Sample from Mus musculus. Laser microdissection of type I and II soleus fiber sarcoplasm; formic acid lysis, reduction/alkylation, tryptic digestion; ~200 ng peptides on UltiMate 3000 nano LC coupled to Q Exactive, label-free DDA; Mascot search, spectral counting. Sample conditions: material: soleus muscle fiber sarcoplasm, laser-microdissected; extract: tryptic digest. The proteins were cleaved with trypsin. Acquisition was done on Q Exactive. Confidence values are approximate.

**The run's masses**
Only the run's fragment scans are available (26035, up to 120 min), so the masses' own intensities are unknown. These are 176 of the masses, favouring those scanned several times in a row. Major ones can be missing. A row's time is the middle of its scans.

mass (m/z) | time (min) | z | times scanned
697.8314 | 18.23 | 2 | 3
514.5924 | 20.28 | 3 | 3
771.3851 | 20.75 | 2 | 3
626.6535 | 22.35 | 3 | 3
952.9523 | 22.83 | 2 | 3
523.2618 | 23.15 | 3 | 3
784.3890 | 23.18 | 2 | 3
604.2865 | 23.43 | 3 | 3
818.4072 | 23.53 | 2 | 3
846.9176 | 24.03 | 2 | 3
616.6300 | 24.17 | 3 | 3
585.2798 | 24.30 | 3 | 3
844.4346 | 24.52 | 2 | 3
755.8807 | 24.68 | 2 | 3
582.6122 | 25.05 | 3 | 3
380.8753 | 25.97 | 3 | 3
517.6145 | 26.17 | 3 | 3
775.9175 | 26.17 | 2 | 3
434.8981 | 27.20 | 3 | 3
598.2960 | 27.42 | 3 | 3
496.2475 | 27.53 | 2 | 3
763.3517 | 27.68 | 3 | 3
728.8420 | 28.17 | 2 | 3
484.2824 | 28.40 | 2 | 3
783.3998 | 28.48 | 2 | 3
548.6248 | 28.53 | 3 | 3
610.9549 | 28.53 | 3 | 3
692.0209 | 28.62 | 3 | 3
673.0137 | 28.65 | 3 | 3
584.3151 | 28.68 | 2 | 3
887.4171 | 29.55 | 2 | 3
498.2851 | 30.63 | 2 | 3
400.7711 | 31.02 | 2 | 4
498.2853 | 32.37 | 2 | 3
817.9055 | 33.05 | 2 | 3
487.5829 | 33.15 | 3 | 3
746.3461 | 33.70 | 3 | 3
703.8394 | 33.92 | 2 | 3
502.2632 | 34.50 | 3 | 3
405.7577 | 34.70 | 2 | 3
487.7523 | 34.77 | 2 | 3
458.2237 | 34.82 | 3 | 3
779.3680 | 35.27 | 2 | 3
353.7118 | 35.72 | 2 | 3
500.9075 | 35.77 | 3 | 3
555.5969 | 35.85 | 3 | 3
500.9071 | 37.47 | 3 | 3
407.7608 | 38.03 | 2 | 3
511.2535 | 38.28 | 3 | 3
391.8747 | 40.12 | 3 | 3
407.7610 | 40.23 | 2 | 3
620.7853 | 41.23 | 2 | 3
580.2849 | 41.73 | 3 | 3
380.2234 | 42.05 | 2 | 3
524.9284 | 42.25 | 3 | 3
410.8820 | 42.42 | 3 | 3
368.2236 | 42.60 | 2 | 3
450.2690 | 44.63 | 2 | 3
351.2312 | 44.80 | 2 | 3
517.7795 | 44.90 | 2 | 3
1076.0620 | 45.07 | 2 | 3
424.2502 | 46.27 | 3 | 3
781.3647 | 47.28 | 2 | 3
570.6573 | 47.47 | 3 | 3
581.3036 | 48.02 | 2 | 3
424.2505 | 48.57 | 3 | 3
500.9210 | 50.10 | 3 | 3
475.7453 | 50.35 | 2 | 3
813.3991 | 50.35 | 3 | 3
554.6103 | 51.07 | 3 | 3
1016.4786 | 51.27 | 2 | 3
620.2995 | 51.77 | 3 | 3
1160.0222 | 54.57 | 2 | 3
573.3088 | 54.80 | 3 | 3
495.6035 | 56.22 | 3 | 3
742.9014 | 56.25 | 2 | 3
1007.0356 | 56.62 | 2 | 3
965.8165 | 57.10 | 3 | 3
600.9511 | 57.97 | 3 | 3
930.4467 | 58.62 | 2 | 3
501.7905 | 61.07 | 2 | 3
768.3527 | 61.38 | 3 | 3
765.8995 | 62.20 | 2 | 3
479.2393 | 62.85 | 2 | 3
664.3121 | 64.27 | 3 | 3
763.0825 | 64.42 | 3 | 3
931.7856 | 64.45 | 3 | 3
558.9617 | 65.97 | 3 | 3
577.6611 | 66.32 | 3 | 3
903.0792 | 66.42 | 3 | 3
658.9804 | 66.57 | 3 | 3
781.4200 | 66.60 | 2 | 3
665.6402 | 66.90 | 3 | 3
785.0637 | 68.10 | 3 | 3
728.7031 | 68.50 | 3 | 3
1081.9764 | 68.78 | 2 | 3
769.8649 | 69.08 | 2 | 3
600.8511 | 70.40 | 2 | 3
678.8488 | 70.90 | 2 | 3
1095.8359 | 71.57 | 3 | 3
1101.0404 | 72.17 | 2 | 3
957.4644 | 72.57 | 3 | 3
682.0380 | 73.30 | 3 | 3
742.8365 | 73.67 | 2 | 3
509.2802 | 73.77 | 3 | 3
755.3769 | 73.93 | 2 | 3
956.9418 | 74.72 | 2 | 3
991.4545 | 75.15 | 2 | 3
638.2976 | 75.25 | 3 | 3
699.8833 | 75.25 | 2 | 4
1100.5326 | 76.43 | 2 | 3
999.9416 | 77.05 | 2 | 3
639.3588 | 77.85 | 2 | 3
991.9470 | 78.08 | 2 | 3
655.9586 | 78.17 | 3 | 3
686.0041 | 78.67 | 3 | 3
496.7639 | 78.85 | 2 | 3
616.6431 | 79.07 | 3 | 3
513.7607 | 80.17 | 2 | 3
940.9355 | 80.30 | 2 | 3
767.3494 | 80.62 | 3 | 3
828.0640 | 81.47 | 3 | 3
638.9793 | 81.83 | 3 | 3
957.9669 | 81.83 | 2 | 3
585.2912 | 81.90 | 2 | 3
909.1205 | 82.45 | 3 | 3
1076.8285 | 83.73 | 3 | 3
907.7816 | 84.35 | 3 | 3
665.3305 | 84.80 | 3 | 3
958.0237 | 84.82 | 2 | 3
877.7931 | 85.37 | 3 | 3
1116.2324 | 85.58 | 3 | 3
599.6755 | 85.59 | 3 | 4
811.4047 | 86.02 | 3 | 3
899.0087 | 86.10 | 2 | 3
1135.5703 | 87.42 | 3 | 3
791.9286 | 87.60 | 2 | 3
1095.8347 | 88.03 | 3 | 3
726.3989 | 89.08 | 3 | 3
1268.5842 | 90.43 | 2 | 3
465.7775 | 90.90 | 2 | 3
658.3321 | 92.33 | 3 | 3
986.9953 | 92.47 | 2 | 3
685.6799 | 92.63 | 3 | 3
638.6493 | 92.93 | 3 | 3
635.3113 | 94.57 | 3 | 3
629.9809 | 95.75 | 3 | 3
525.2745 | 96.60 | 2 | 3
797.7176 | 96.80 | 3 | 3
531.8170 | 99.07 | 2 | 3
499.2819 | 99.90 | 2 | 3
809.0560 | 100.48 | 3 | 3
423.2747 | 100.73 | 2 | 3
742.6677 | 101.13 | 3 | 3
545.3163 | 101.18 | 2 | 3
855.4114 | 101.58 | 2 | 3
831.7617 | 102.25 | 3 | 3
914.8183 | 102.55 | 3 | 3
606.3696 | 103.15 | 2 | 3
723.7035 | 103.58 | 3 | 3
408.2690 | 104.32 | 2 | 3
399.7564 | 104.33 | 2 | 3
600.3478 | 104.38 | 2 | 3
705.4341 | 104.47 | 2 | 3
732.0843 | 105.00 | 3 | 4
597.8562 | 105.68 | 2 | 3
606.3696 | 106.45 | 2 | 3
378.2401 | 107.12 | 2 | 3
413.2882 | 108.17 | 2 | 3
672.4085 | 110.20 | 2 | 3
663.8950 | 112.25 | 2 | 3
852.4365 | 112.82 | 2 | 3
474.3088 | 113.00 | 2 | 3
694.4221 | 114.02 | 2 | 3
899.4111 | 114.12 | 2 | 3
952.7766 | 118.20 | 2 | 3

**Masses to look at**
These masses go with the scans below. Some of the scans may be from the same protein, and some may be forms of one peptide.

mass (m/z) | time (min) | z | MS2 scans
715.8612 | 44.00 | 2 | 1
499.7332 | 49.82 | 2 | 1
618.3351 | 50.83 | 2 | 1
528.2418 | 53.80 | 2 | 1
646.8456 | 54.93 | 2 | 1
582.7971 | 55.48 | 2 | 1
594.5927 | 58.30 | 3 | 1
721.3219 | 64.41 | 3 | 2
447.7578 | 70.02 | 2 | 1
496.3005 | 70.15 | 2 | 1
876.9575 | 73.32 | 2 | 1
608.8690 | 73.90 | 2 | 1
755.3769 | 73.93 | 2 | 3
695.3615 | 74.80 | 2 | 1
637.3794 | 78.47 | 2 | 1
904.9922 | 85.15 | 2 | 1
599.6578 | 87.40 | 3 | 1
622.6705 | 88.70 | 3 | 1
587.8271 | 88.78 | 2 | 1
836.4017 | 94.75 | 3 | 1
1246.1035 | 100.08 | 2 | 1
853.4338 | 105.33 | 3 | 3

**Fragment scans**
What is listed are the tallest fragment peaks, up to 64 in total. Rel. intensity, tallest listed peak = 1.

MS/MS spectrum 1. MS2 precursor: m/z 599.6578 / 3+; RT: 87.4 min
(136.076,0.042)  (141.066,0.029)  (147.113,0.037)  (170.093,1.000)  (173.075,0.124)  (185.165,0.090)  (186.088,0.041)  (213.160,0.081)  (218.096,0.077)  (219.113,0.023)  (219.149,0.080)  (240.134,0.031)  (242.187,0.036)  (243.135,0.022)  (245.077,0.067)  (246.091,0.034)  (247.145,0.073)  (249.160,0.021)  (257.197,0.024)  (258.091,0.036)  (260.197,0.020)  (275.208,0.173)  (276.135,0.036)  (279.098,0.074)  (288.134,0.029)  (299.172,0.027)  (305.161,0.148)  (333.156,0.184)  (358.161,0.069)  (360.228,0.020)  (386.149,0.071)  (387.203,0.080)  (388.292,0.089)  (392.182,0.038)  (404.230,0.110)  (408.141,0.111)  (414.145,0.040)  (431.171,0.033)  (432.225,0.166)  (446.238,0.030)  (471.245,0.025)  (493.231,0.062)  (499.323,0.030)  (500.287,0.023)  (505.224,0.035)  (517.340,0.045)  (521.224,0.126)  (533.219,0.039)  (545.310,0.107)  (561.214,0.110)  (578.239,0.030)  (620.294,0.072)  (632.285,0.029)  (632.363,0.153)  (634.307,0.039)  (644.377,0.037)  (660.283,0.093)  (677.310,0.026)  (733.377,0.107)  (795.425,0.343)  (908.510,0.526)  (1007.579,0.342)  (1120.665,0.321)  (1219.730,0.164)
Top candidate: (cam)-GMGGAFVLVLYDEIKK
Probability: 0.55
Other possibilities: GM(cam)GGAFVLVLYDEIKK, probability 0.10; another sequence or form, probability 0.35
Protein: ADP/ATP translocase 1 (Slc25a4, P48962) (or a close relative), if the peptide is right
Peak assignments, taking the likeliest candidate:
  147.11 y1
  275.21 y2
  388.29 y3
  517.34 y4
  632.36 y5
  795.43 y6
  908.51 y7
  1007.58 y8
  1120.67 y9
  1219.73 y10
  246.09 b2
  431.17 b5
  578.24 b6
  677.31 b7
  257.20 y2-18
  499.32 y4-18
  218.10 a2
  186.09 internal-GGA
  276.14 internal-GAF
  333.16 internal-GGAF
  358.16 internal-DEI
  360.23 internal-FVL
  392.18 internal-LYD
  408.14 internal-YDE
  521.22 internal-LYDE
  136.08 immonium Y

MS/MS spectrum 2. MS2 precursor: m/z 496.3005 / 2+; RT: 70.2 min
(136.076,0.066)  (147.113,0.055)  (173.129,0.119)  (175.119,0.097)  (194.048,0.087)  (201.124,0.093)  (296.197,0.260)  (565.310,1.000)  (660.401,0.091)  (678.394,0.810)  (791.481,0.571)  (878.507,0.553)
Top candidate: LSLLSK(fo)FR
Probability: 0.85
Other possibilities: another sequence or form, probability 0.15
Protein: Trifunctional enzyme subunit beta, mitochondrial (Hadhb, Q99JY0) (or a close relative)
Peak assignments:
  175.12 y1
  565.31 y4
  678.39 y5
  791.48 y6
  878.51 y7
  201.12 b2
  296.20 b3-18
  173.13 a2

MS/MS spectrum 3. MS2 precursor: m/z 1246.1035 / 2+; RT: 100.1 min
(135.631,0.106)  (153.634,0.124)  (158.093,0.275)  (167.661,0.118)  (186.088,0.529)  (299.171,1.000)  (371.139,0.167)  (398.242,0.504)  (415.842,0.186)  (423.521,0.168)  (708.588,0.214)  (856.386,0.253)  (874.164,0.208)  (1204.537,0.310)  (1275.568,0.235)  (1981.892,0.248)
Top candidate: (cam)-GALVLGYEGWLAGYQMNFETSK
Probability: 0.40
Other possibilities: another sequence or form, probability 0.60
Protein: Non-selective voltage-gated ion channel VDAC1 (Vdac1, Q60932), if the peptide is right
Peak assignments:
  856.39 y7
  1204.54 y10
  1275.57 y11
  186.09 b2
  299.17 b3
  398.24 b4
  158.09 a2

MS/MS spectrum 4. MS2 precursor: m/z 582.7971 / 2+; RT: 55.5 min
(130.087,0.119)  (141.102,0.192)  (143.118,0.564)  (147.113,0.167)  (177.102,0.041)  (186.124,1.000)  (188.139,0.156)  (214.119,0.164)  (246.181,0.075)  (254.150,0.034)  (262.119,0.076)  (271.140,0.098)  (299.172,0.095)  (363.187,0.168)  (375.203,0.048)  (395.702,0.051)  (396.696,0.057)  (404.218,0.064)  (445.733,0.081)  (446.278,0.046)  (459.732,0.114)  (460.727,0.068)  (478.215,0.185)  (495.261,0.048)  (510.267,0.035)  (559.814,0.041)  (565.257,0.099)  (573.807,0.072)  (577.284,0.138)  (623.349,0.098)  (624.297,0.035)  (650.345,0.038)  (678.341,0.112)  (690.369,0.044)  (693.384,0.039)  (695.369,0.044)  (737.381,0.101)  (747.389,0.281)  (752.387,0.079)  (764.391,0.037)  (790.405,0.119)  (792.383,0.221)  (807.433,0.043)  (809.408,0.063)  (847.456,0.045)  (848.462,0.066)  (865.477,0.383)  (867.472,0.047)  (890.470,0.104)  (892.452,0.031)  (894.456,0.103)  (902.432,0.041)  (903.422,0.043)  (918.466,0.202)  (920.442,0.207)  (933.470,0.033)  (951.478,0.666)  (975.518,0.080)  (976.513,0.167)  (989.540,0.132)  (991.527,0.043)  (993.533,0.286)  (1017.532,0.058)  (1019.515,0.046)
Top candidate: (cam)-GVGFGLVDSEK
Probability: 0.60
Other possibilities: another sequence or form, probability 0.40
Protein: Calsequestrin-1 (Casq1, O09165), if the peptide is right
Peak assignments:
  147.11 y1
  363.19 y3
  478.22 y4
  577.28 y5
  690.37 y6
  747.39 y7
  894.46 y8
  951.48 y9
  214.12 b2
  271.14 b3
  130.09 y1-17
  933.47 y9-18
  186.12 a2
  262.12 internal-GFG
  375.20 internal-GFGL

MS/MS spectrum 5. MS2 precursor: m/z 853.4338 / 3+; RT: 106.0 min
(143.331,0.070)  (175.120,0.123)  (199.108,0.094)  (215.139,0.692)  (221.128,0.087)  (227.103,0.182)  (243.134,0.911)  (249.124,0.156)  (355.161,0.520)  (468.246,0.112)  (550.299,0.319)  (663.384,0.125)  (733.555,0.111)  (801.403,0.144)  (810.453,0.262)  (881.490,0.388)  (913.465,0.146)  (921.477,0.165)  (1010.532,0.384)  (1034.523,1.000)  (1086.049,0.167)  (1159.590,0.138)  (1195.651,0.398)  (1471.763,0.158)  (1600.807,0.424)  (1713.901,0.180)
Top candidate: IEFTPEQIEEFK(cam)EAFLLFDR
Probability: 0.85
Other possibilities: another sequence or form, probability 0.15
Protein: Myosin light chain 3 (Myl3, P09542)
Peak assignments:
  175.12 y1
  550.30 y4
  663.38 y5
  810.45 y6
  881.49 y7
  1010.53 y8
  1195.65 y9
  1471.76 y11
  1600.81 y12
  1713.90 y13
  921.48 y14^2+
  1034.52 y16^2+
  243.13 b2
  215.14 a2
  199.11 internal-TP
  221.13 internal-FT-28
  227.10 internal-PE
  249.12 internal-FT
  355.16 internal-PEQ
  468.25 internal-PEQI

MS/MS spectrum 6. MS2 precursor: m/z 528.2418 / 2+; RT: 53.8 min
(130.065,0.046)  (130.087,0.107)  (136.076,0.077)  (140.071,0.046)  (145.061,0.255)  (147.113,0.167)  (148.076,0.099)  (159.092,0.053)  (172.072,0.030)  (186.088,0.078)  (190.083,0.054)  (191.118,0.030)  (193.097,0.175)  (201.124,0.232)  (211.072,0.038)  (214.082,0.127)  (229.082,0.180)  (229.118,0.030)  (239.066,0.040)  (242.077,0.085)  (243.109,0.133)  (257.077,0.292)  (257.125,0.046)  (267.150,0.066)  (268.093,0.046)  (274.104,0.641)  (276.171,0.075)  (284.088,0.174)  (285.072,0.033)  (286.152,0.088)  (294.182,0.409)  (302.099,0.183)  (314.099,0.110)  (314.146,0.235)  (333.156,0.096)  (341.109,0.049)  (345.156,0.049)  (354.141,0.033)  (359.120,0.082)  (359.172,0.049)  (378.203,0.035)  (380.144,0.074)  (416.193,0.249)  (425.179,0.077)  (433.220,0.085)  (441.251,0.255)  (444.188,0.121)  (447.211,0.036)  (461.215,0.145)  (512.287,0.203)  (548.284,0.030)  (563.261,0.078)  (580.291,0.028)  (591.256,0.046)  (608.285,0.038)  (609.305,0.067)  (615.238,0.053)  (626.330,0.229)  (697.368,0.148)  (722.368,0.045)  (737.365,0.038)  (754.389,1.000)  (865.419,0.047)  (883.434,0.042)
Top candidate: (cam)-DEGANAFFK
Probability: 0.75
Other possibilities: D(cam)EGANAFFK, probability 0.10
Protein: ADP/ATP translocase 1 (Slc25a4, P48962)
Peak assignments, taking the likeliest candidate:
  147.11 y1
  294.18 y2
  441.25 y3
  512.29 y4
  626.33 y5
  697.37 y6
  754.39 y7
  883.43 y8
  302.10 b2
  359.12 b3
  615.24 b6
  130.09 y1-17
  276.17 y2-18
  609.31 y5-17
  737.37 y7-17
  865.42 y8-18
  284.09 b2-18
  341.11 b3-18
  145.06 a1
  274.10 a2
  186.09 internal-AN
  243.11 internal-GAN
  257.13 internal-ANA
  314.15 internal-GANA
  333.16 internal-NAF

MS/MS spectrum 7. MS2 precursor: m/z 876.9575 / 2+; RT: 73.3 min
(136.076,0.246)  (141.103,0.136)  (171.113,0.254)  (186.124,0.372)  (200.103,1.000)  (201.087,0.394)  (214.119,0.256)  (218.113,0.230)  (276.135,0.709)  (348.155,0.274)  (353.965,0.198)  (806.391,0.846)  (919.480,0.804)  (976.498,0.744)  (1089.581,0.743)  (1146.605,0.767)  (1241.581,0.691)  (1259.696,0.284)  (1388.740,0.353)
Top candidate: NVNAGGHK(fo)LGLGLEFQA
Probability: 0.85
Other possibilities: another sequence or form, probability 0.15
Protein: Non-selective voltage-gated ion channel VDAC1 (Vdac1, Q60932)
Peak assignments:
  218.11 y2
  214.12 b2
  806.39 b8
  919.48 b9
  976.50 b10
  1089.58 b11
  1146.61 b12
  1259.70 b13
  1388.74 b14
  200.10 y2-18
  201.09 y2-17
  348.16 y3-17
  186.12 a2
  171.11 internal-LG
  276.14 internal-FQ

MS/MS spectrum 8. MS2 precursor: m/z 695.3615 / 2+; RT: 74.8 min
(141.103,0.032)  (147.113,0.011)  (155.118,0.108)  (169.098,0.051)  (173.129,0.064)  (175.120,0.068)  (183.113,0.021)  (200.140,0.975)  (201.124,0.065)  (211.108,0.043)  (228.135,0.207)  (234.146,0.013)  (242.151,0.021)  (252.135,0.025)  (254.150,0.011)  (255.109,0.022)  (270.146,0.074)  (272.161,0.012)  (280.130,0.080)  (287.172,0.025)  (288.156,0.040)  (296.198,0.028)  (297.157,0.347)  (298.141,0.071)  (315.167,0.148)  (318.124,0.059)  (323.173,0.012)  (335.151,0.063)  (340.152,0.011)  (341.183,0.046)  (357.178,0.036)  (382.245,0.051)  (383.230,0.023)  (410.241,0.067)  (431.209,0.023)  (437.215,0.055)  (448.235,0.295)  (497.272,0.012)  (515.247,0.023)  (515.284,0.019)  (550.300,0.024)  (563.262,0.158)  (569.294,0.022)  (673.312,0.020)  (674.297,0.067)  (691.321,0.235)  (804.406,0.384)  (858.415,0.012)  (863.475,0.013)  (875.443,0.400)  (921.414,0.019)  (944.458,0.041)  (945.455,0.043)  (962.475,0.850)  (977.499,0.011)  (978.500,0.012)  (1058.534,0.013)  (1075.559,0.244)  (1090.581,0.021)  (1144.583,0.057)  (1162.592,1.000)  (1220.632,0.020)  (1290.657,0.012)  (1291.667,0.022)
Top candidate: (cam)-GLSLSALQDLC(cam)R
Probability: 0.55
Other possibilities: another sequence or form, probability 0.45
Protein: Troponin I, slow skeletal muscle (Tnni1, Q9WUZ5), if the peptide is right
Peak assignments:
  175.12 y1
  335.15 y2
  448.24 y3
  563.26 y4
  691.32 y5
  804.41 y6
  875.44 y7
  962.48 y8
  1075.56 y9
  1162.59 y10
  228.14 b2
  315.17 b3
  515.28 b5
  318.12 y2-17
  431.21 y3-17
  673.31 y5-18
  674.30 y5-17
  858.42 y7-17
  944.46 y8-18
  945.46 y8-17
  1058.53 y9-17
  1144.58 y10-18
  297.16 b3-18
  410.24 b4-18
  497.27 b5-18
  200.14 a2
  287.17 a3
  173.13 internal-LS-28
  183.11 internal-LS-18
  201.12 internal-LS
  242.15 internal-LQ
  254.15 internal-LSA-18
  270.15 internal-SLS-18
  272.16 internal-LSA
  288.16 internal-SLS
  357.18 internal-LQD

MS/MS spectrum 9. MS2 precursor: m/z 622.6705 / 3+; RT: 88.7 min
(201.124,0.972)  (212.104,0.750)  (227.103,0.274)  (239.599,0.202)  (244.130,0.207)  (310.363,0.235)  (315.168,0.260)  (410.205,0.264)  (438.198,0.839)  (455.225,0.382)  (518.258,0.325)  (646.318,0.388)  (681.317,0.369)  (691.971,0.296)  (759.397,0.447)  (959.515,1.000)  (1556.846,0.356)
Top candidate: (cam)-VSPNPELLSLLQNAEGK
Probability: 0.40
Other possibilities: another sequence or form, probability 0.60
Protein: Synaptopodin-2 (Synpo2, Q91YE8), if the peptide is right
Peak assignments:
  518.26 y5
  646.32 y6
  759.40 y7
  959.52 y9
  244.13 b2
  455.23 b4
  681.32 b6
  315.17 y3-18
  438.20 b4-17
  201.12 internal-LS
  212.10 internal-PN
  227.10 internal-PE

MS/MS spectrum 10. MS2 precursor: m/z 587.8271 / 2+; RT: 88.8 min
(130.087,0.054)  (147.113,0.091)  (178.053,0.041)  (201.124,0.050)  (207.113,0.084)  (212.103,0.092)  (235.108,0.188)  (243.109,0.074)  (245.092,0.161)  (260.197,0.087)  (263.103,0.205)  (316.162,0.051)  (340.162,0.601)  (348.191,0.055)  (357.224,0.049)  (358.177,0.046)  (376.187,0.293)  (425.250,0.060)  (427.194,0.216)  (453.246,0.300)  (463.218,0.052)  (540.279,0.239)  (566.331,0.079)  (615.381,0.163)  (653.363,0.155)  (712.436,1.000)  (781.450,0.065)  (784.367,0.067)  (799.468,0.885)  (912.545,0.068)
Top candidate: (fo)-SFLSPNQILK
Probability: 0.85
Other possibilities: another sequence or form, probability 0.15
Protein: ATP synthase peripheral stalk subunit OSCP, mitochondrial (Atp5po, Q9DB20)
Peak assignments:
  147.11 y1
  260.20 y2
  615.38 y5
  712.44 y6
  799.47 y7
  912.55 y8
  263.10 b2
  376.19 b3
  463.22 b4
  130.09 y1-17
  781.45 y7-18
  245.09 b2-18
  358.18 b3-18
  784.37 b7-18
  235.11 a2
  348.19 a3
  201.12 internal-LS
  212.10 internal-PN
  243.11 internal-NQ
  340.16 internal-PNQ
  427.19 internal-SPNQ
  453.25 internal-PNQI
  566.33 internal-PNQIL

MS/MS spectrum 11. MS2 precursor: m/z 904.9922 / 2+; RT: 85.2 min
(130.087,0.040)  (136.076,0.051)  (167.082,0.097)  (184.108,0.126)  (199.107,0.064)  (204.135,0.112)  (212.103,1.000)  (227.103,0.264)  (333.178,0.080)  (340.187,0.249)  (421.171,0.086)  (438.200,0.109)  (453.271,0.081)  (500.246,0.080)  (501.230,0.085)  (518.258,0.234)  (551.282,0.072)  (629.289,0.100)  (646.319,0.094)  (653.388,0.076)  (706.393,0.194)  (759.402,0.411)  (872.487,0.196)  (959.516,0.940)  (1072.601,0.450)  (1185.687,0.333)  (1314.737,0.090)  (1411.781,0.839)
Top candidate: VSPNPELLSLLQNAEGK
Probability: 0.99
Other possibilities: n/a
Protein: Synaptopodin-2 (Synpo2, Q91YE8)
Peak assignments:
  204.14 y2
  333.18 y3
  518.26 y5
  646.32 y6
  759.40 y7
  872.49 y8
  959.52 y9
  1072.60 y10
  1185.69 y11
  1314.74 y12
  1411.78 y13
  706.39 y13^2+
  130.09 y1-17
  500.25 y5-18
  501.23 y5-17
  629.29 y6-17
  184.11 internal-PN-28
  199.11 internal-PE-28
  212.10 internal-PN
  227.10 internal-PE
  340.19 internal-PEL
  438.20 internal-PNPE
  453.27 internal-PELL
  551.28 internal-PNPEL
  653.39 internal-PELLSL

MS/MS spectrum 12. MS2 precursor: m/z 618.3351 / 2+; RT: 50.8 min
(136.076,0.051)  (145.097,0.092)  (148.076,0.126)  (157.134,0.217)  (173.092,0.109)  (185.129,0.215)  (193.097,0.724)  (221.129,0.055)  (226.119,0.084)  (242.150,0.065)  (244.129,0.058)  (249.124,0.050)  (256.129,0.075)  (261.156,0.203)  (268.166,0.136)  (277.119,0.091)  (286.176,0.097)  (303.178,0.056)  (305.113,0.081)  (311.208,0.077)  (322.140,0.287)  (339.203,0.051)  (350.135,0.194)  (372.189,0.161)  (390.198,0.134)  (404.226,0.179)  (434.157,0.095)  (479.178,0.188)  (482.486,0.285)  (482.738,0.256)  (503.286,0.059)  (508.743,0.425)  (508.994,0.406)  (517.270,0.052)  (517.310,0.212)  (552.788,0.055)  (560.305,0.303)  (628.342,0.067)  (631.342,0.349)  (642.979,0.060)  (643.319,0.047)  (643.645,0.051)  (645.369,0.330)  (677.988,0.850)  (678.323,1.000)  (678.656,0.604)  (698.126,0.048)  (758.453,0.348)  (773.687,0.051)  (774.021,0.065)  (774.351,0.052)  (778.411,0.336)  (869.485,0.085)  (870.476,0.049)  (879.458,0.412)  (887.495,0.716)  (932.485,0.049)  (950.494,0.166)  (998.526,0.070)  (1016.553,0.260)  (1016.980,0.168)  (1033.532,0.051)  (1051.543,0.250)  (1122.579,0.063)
Top candidate: LATATFAGIENK
Probability: 0.99
Other possibilities: n/a
Protein: Electrogenic aspartate/glutamate antiporter SLC25A12, mitochondrial (Slc25a12, Q8BH59)
Peak assignments:
  261.16 y2
  390.20 y3
  503.29 y4
  560.31 y5
  631.34 y6
  778.41 y7
  879.46 y8
  950.49 y9
  1051.54 y10
  1122.58 y11
  185.13 b2
  286.18 b3
  244.13 y2-17
  372.19 y3-18
  932.49 y9-18
  1033.53 y10-18
  517.27 y10-18^2+
  552.79 y11-18^2+
  268.17 b3-18
  339.20 b4-18
  157.13 a2
  242.15 internal-AGI

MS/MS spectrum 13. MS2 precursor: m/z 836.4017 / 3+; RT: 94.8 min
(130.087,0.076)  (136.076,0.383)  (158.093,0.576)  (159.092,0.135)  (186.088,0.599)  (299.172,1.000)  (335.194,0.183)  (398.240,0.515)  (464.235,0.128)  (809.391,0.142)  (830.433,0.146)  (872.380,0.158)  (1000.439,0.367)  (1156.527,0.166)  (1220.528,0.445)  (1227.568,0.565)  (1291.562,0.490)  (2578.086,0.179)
Top candidate: (cam)-GALVLGYEGWLAGYQM(ox)NFETSK
Probability: 0.40
Other possibilities: another sequence or form, probability 0.60
Protein: Non-selective voltage-gated ion channel VDAC1 (Vdac1, Q60932), if the peptide is right
Peak assignments:
  335.19 y3
  464.24 y4
  872.38 y7
  1000.44 y8
  1220.53 y10
  1291.56 y11
  186.09 b2
  299.17 b3
  398.24 b4
  130.09 y1-17
  159.09 y3-18^2+
  1156.53 y10-64
  1227.57 y11-64
  158.09 a2
  136.08 immonium Y

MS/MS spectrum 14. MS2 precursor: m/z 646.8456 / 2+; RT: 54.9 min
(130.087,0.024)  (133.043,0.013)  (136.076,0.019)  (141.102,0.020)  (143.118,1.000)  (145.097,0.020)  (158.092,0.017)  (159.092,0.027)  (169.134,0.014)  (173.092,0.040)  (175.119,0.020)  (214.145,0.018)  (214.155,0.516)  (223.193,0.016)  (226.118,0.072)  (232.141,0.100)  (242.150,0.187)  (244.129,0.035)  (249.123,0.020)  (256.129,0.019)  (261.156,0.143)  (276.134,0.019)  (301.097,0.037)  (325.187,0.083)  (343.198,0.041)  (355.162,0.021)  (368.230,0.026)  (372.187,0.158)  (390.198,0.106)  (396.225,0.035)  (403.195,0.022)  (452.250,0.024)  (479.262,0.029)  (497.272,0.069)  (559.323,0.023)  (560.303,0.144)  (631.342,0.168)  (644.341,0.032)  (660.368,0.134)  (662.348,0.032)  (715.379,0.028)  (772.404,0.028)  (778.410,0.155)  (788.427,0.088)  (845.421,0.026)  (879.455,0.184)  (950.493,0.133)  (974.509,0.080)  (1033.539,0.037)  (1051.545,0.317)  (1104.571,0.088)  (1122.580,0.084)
Against scan 12, this peptide measures about 57.02 Da heavier. Shared peaks include that scan's y3, y5, y6, y7, y8, y9, y10 and y11. Shifted by that mass: scan 12's b2 to 242.15, b3 to 343.20.
Top candidate: (cam)-LATATFAGIENK
Probability: 0.80
Other possibilities: another sequence or form, probability 0.20
Protein: Electrogenic aspartate/glutamate antiporter SLC25A12, mitochondrial (Slc25a12, Q8BH59), if the peptide is right
Peak assignments:
  261.16 y2
  390.20 y3
  560.30 y5
  631.34 y6
  778.41 y7
  879.46 y8
  950.49 y9
  1051.55 y10
  1122.58 y11
  242.15 b2
  343.20 b3
  662.35 b6
  130.09 y1-17
  244.13 y2-17
  372.19 y3-18
  1033.54 y10-18
  1104.57 y11-18
  325.19 b3-18
  396.23 b4-18
  497.27 b5-18
  644.34 b6-18
  715.38 b7-18
  772.40 b8-18
  143.12 a1
  214.16 a2
  145.10 internal-AT-28
  173.09 internal-AT
  249.12 internal-TF
  276.13 internal-FAG

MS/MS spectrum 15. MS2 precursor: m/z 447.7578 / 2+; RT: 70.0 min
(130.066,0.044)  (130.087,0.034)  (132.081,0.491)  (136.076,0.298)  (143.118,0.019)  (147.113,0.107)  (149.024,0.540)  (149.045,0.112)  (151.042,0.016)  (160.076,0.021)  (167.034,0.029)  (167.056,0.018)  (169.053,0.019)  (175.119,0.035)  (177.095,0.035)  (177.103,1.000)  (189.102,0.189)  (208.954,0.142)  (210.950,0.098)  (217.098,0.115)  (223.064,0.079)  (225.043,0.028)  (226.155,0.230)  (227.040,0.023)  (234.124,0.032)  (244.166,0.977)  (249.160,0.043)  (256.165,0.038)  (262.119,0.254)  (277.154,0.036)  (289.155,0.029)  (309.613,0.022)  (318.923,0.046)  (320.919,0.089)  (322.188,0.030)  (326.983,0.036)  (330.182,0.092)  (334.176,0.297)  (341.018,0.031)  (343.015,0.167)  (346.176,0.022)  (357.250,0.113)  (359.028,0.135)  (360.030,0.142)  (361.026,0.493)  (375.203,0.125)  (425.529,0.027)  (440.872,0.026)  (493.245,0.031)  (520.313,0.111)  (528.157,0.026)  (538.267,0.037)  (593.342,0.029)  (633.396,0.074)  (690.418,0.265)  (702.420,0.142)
Top candidate: (cam)-FGLYLPK
Probability: 0.90
Other possibilities: n/a
Protein: Electrogenic aspartate/glutamate antiporter SLC25A12, mitochondrial (Slc25a12, Q8BH59)
Peak assignments:
  147.11 y1
  244.17 y2
  357.25 y3
  520.31 y4
  633.40 y5
  690.42 y6
  262.12 b2
  375.20 b3
  538.27 b4
  130.09 y1-17
  226.16 y2-18
  177.10 a1
  234.12 a2
  249.16 internal-LY-28
  277.15 internal-LY
  334.18 internal-GLY
  136.08 immonium Y

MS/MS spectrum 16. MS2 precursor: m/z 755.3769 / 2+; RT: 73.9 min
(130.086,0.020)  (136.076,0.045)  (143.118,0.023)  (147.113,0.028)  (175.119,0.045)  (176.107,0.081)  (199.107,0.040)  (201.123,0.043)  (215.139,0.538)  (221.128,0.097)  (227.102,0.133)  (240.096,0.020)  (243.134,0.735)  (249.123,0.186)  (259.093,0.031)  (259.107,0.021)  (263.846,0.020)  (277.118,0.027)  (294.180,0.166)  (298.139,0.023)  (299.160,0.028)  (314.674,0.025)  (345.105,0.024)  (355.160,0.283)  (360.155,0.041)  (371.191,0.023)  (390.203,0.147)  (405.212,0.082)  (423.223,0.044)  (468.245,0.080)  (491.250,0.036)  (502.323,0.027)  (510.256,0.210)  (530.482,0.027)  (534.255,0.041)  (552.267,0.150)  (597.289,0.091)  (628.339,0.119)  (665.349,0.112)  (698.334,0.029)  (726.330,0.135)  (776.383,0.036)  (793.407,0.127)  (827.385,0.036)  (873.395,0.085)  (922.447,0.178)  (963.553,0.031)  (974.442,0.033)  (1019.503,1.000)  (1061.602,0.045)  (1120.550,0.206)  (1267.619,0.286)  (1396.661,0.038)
Compared with scan 5, the neutral mass is about 1048.54 Da lighter. The peaks in common include that scan's b2. Moved by the same mass, divided by the ion's charge: scan 5's y9 to 147.11 (y1 here), y11 to 423.22 (y3 here), y12 to 552.27 (y4 here), y13 to 665.35 (y5 here), y16^2+ to 510.26 (y8^2+ here).
Top candidate: IEFTPEQIEEFK
Probability: 0.99
Other possibilities: n/a
Protein: Myosin light chain 3 (Myl3, P09542)
Peak assignments:
  147.11 y1
  294.18 y2
  423.22 y3
  552.27 y4
  665.35 y5
  793.41 y6
  922.45 y7
  1019.50 y8
  510.26 y8^2+
  1120.55 y9
  1267.62 y10
  1396.66 y11
  243.13 b2
  390.20 b3
  491.25 b4
  130.09 y1-17
  405.21 y3-18
  534.26 y4-18
  776.38 y6-17
  827.39 b7-18
  215.14 a2
  199.11 internal-TP
  221.13 internal-FT-28
  227.10 internal-PE
  249.12 internal-FT
  259.09 internal-EE
  259.11 internal-EF-18
  277.12 internal-EF
  355.16 internal-PEQ
  371.19 internal-EQI
  468.25 internal-PEQI
  597.29 internal-PEQIE
  726.33 internal-PEQIEE

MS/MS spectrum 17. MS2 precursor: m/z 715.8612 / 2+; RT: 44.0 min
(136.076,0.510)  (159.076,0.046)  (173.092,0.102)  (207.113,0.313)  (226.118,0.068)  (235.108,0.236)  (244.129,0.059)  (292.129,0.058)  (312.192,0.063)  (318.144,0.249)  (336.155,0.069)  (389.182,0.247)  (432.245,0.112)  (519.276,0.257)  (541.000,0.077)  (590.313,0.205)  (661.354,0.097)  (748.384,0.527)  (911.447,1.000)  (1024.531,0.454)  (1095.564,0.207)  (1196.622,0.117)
Top candidate: YATALYSAASK(fo)EK
Probability: 0.85
Other possibilities: another sequence or form, probability 0.15
Protein: ATP synthase peripheral stalk subunit OSCP, mitochondrial (Atp5po, Q9DB20)
Peak assignments:
  432.25 y3
  519.28 y4
  590.31 y5
  661.35 y6
  748.38 y7
  911.45 y8
  1024.53 y9
  1095.56 y10
  1196.62 y11
  235.11 b2
  336.16 b3
  318.14 b3-18
  389.18 b4-18
  207.11 a2
  159.08 internal-SA
  173.09 internal-AT
  226.12 internal-SK(fo)-18
  244.13 internal-SK(fo)
  136.08 immonium Y

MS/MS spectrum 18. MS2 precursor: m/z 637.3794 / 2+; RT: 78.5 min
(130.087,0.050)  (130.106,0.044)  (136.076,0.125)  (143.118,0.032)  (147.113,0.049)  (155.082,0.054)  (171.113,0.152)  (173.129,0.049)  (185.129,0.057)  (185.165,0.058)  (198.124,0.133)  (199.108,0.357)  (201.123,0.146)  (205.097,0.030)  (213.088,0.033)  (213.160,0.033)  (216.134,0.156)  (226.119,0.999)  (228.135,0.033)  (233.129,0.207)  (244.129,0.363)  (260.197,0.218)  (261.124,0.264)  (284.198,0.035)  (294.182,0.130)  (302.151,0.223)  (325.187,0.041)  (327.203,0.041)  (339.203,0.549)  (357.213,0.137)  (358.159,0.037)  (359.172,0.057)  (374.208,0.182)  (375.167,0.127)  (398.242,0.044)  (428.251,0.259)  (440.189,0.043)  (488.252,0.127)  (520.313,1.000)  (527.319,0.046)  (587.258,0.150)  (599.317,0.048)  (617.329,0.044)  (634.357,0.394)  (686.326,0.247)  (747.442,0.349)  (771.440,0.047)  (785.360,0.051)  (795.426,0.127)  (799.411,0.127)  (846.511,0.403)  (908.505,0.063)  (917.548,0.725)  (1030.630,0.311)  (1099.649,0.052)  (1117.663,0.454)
Top candidate: (cam)-VSLAVLNPYIK
Probability: 0.85
Other possibilities: another sequence or form, probability 0.15
Protein: ATP synthase peripheral stalk subunit OSCP, mitochondrial (Atp5po, Q9DB20)
Peak assignments:
  147.11 y1
  260.20 y2
  520.31 y4
  634.36 y5
  747.44 y6
  846.51 y7
  917.55 y8
  1030.63 y9
  1117.66 y10
  244.13 b2
  357.21 b3
  428.25 b4
  527.32 b5
  130.09 y1-17
  617.33 y5-17
  1099.65 y10-18
  226.12 b2-18
  339.20 b3-18
  216.13 a2
  143.12 internal-AV-28
  171.11 internal-AV
  173.13 internal-SL-28
  185.13 internal-LA
  185.17 internal-VL-28
  201.12 internal-SL
  213.16 internal-VL
  228.14 internal-LN
  233.13 internal-PY-28
  261.12 internal-PY
  284.20 internal-LAV
  325.19 internal-LNP
  327.20 internal-VLN
  374.21 internal-PYI
  375.17 internal-NPY
  398.24 internal-AVLN
  488.25 internal-LNPY
  136.08 immonium Y

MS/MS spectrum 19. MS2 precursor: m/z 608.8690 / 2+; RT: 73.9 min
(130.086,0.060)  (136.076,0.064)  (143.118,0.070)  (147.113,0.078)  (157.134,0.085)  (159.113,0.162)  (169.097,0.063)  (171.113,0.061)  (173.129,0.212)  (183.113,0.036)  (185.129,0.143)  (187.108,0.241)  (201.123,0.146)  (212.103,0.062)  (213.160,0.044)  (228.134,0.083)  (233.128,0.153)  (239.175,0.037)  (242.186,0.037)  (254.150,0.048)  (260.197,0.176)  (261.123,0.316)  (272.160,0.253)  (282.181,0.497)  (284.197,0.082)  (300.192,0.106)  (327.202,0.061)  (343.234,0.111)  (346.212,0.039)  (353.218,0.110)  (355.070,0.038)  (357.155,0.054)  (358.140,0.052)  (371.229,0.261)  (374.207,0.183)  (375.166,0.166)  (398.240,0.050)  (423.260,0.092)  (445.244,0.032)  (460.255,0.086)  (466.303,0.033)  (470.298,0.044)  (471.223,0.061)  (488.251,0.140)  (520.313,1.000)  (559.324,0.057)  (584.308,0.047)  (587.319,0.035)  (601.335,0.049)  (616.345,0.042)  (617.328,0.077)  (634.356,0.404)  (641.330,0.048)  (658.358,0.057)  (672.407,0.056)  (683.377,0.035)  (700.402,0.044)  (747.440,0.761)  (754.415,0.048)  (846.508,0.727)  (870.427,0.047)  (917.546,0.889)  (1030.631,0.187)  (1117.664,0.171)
Against scan 18, this peptide measures about 57.02 Da lighter. Shared peaks include scan 18's y2, y4, y5, y6, y7, y8, y9 and y10. Moved by the same mass: scan 18's b2 to 187.11, b3 to 300.19, b4 to 371.23, b5 to 470.30.
Top candidate: VSLAVLNPYIK
Probability: 0.99
Other possibilities: n/a
Protein: ATP synthase peripheral stalk subunit OSCP, mitochondrial (Atp5po, Q9DB20)
Peak assignments:
  147.11 y1
  260.20 y2
  423.26 y3
  520.31 y4
  634.36 y5
  747.44 y6
  846.51 y7
  917.55 y8
  1030.63 y9
  1117.66 y10
  187.11 b2
  300.19 b3
  371.23 b4
  470.30 b5
  130.09 y1-17
  242.19 y2-18
  617.33 y5-17
  169.10 b2-18
  282.18 b3-18
  353.22 b4-18
  159.11 a2
  343.23 a4
  143.12 internal-AV-28
  157.13 internal-LA-28
  171.11 internal-AV
  173.13 internal-SL-28
  183.11 internal-SL-18
  185.13 internal-LA
  201.12 internal-SL
  212.10 internal-NP
  213.16 internal-VL
  228.13 internal-LN
  233.13 internal-PY-28
  254.15 internal-SLA-18
  261.12 internal-PY
  272.16 internal-SLA
  284.20 internal-LAV
  327.20 internal-VLN
  374.21 internal-PYI
  375.17 internal-NPY
  398.24 internal-AVLN
  488.25 internal-LNPY
  136.08 immonium Y

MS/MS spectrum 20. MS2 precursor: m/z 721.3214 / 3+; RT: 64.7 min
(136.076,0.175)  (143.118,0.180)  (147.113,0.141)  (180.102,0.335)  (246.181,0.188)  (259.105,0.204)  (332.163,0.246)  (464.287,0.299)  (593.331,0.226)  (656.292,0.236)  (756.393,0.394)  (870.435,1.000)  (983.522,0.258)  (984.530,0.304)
Top candidate: LM(ox)AGQEDSNGC(cam)INYEAFVK
Probability: 0.90
Other possibilities: n/a
Protein: Myosin light chain 3 (Myl3, P09542)
Peak assignments:
  147.11 y1
  246.18 y2
  464.29 y4
  593.33 y5
  756.39 y6
  870.44 y7
  983.52 y8
  332.16 b3
  259.11 internal-SNG
  136.08 immonium Y
  984.53 y8 13C

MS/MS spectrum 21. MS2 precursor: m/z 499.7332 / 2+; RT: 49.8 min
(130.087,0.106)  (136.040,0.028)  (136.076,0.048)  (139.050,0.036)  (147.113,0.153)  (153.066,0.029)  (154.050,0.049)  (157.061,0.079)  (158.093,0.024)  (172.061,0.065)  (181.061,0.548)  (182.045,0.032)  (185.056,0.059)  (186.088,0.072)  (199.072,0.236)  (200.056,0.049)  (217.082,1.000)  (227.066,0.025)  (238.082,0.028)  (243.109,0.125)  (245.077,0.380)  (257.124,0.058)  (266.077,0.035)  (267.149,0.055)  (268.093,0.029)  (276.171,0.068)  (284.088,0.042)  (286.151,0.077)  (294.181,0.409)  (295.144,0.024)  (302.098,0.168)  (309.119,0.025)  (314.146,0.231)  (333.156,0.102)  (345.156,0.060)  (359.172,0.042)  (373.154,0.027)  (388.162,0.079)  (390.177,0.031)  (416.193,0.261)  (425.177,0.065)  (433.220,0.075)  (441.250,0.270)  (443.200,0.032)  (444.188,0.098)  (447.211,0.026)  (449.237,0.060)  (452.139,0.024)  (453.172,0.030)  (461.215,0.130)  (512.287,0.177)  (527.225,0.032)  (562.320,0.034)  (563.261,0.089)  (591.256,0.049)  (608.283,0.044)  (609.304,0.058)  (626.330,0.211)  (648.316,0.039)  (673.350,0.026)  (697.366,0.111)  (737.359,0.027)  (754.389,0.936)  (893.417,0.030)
Top candidate: DEGANAFFK
Probability: 0.99
Other possibilities: n/a
Protein: ADP/ATP translocase 1 (Slc25a4, P48962)
Peak assignments:
  147.11 y1
  294.18 y2
  441.25 y3
  512.29 y4
  626.33 y5
  697.37 y6
  754.39 y7
  245.08 b2
  302.10 b3
  130.09 y1-17
  276.17 y2-18
  609.30 y5-17
  737.36 y7-17
  227.07 b2-18
  284.09 b3-18
  217.08 a2
  158.09 internal-AN-28
  186.09 internal-AN
  243.11 internal-GAN
  257.12 internal-ANA
  267.15 internal-FF-28
  295.14 internal-FF
  314.15 internal-GANA
  333.16 internal-NAF

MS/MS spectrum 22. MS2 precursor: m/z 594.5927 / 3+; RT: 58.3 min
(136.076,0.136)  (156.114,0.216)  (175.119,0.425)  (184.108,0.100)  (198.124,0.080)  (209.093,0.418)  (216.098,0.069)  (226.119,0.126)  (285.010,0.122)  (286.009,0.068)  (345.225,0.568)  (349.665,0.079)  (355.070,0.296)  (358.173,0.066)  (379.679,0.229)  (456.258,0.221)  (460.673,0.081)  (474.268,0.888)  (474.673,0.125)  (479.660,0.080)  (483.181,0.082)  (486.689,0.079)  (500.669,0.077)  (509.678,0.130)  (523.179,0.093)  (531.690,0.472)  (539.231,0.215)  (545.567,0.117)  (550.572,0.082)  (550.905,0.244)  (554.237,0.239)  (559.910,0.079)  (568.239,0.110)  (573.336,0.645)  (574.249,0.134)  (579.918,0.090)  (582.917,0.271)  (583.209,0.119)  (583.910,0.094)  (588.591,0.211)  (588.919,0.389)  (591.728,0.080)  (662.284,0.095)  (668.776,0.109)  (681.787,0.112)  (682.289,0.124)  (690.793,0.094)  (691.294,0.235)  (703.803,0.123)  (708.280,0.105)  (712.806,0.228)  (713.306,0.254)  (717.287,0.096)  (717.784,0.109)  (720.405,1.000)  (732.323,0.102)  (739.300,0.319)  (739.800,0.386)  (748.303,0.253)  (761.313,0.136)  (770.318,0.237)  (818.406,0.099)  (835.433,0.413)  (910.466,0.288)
Top candidate: NKDTGTYEDFVEGLR with a calcium ion in place of two protons (+37.947 Da) (unlocalised)
Probability: 0.90
Other possibilities: n/a
Protein: Myosin light chain 3 (Myl3, P09542)
Peak assignments:
  175.12 y1
  345.23 y3
  474.27 y4
  573.34 y5
  720.41 y6
  835.43 y7
  662.28 y11^2+
  712.81 y12^2+
  770.32 y13^2+
  358.17 b3
  531.69 b9^2+
  456.26 y4-18
  818.41 y7-17
  703.80 y12-18^2+
  761.31 y13-18^2+
  226.12 b2-17
  523.18 b9-17^2+
  588.59 parent-18^3+
  588.92 parent-17^3+
  136.08 immonium Y
  713.31 y12^2+ 13C

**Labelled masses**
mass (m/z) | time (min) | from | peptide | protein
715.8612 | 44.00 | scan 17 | YATALYSAASK(fo)EK | Atp5po
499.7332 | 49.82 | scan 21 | DEGANAFFK | Slc25a4
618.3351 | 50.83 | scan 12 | LATATFAGIENK | Slc25a12
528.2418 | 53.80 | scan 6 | (cam)-DEGANAFFK (site uncertain) | Slc25a4
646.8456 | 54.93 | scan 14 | (cam)-LATATFAGIENK (uncertain) | Slc25a12, if the peptide is right
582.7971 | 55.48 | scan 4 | (cam)-GVGFGLVDSEK (uncertain) | Casq1, if the peptide is right
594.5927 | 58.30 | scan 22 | NKDTGTYEDFVEGLR with a calcium ion in place of two protons (+37.947 Da) (unlocalised) | Myl3
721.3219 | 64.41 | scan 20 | LM(ox)AGQEDSNGC(cam)INYEAFVK | Myl3
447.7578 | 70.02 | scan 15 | (cam)-FGLYLPK | Slc25a12
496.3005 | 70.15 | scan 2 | LSLLSK(fo)FR | Hadhb (or a close relative)
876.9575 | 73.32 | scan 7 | NVNAGGHK(fo)LGLGLEFQA | Vdac1
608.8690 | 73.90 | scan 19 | VSLAVLNPYIK | Atp5po
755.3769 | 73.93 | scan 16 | IEFTPEQIEEFK | Myl3
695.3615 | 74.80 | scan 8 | (cam)-GLSLSALQDLC(cam)R (uncertain) | Tnni1, if the peptide is right
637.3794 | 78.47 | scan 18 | (cam)-VSLAVLNPYIK | Atp5po
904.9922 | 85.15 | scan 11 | VSPNPELLSLLQNAEGK | Synpo2
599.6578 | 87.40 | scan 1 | (cam)-GMGGAFVLVLYDEIKK (uncertain) | Slc25a4 (or a close relative), if the peptide is right
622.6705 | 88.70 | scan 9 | (cam)-VSPNPELLSLLQNAEGK (only a guess) | Synpo2, if the peptide is right
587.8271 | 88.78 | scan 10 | (fo)-SFLSPNQILK | Atp5po
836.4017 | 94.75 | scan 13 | (cam)-GALVLGYEGWLAGYQM(ox)NFETSK (only a guess) | Vdac1, if the peptide is right
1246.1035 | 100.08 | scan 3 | (cam)-GALVLGYEGWLAGYQMNFETSK (only a guess) | Vdac1, if the peptide is right
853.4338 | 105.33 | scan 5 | IEFTPEQIEEFK(cam)EAFLLFDR | Myl3

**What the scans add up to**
- Scans 5, 16, 20 and 22: 4 peptides of Myosin light chain 3 (Myl3, P09542). These scans cover residues 53-72, 133-147 and 181-199 of its 204 residues.
- Scans 10, 17, 18 and 19: 3 peptides of ATP synthase peripheral stalk subunit OSCP, mitochondrial (Atp5po, Q9DB20). These scans cover residues 41-53, 74-84 and 163-172 of its 213 residues.
- Scans 12 and 15: 2 peptides of Electrogenic aspartate/glutamate antiporter SLC25A12, mitochondrial (Slc25a12, Q8BH59). These scans cover residues 641-659 of its 677 residues. Scan 14 may belong here too.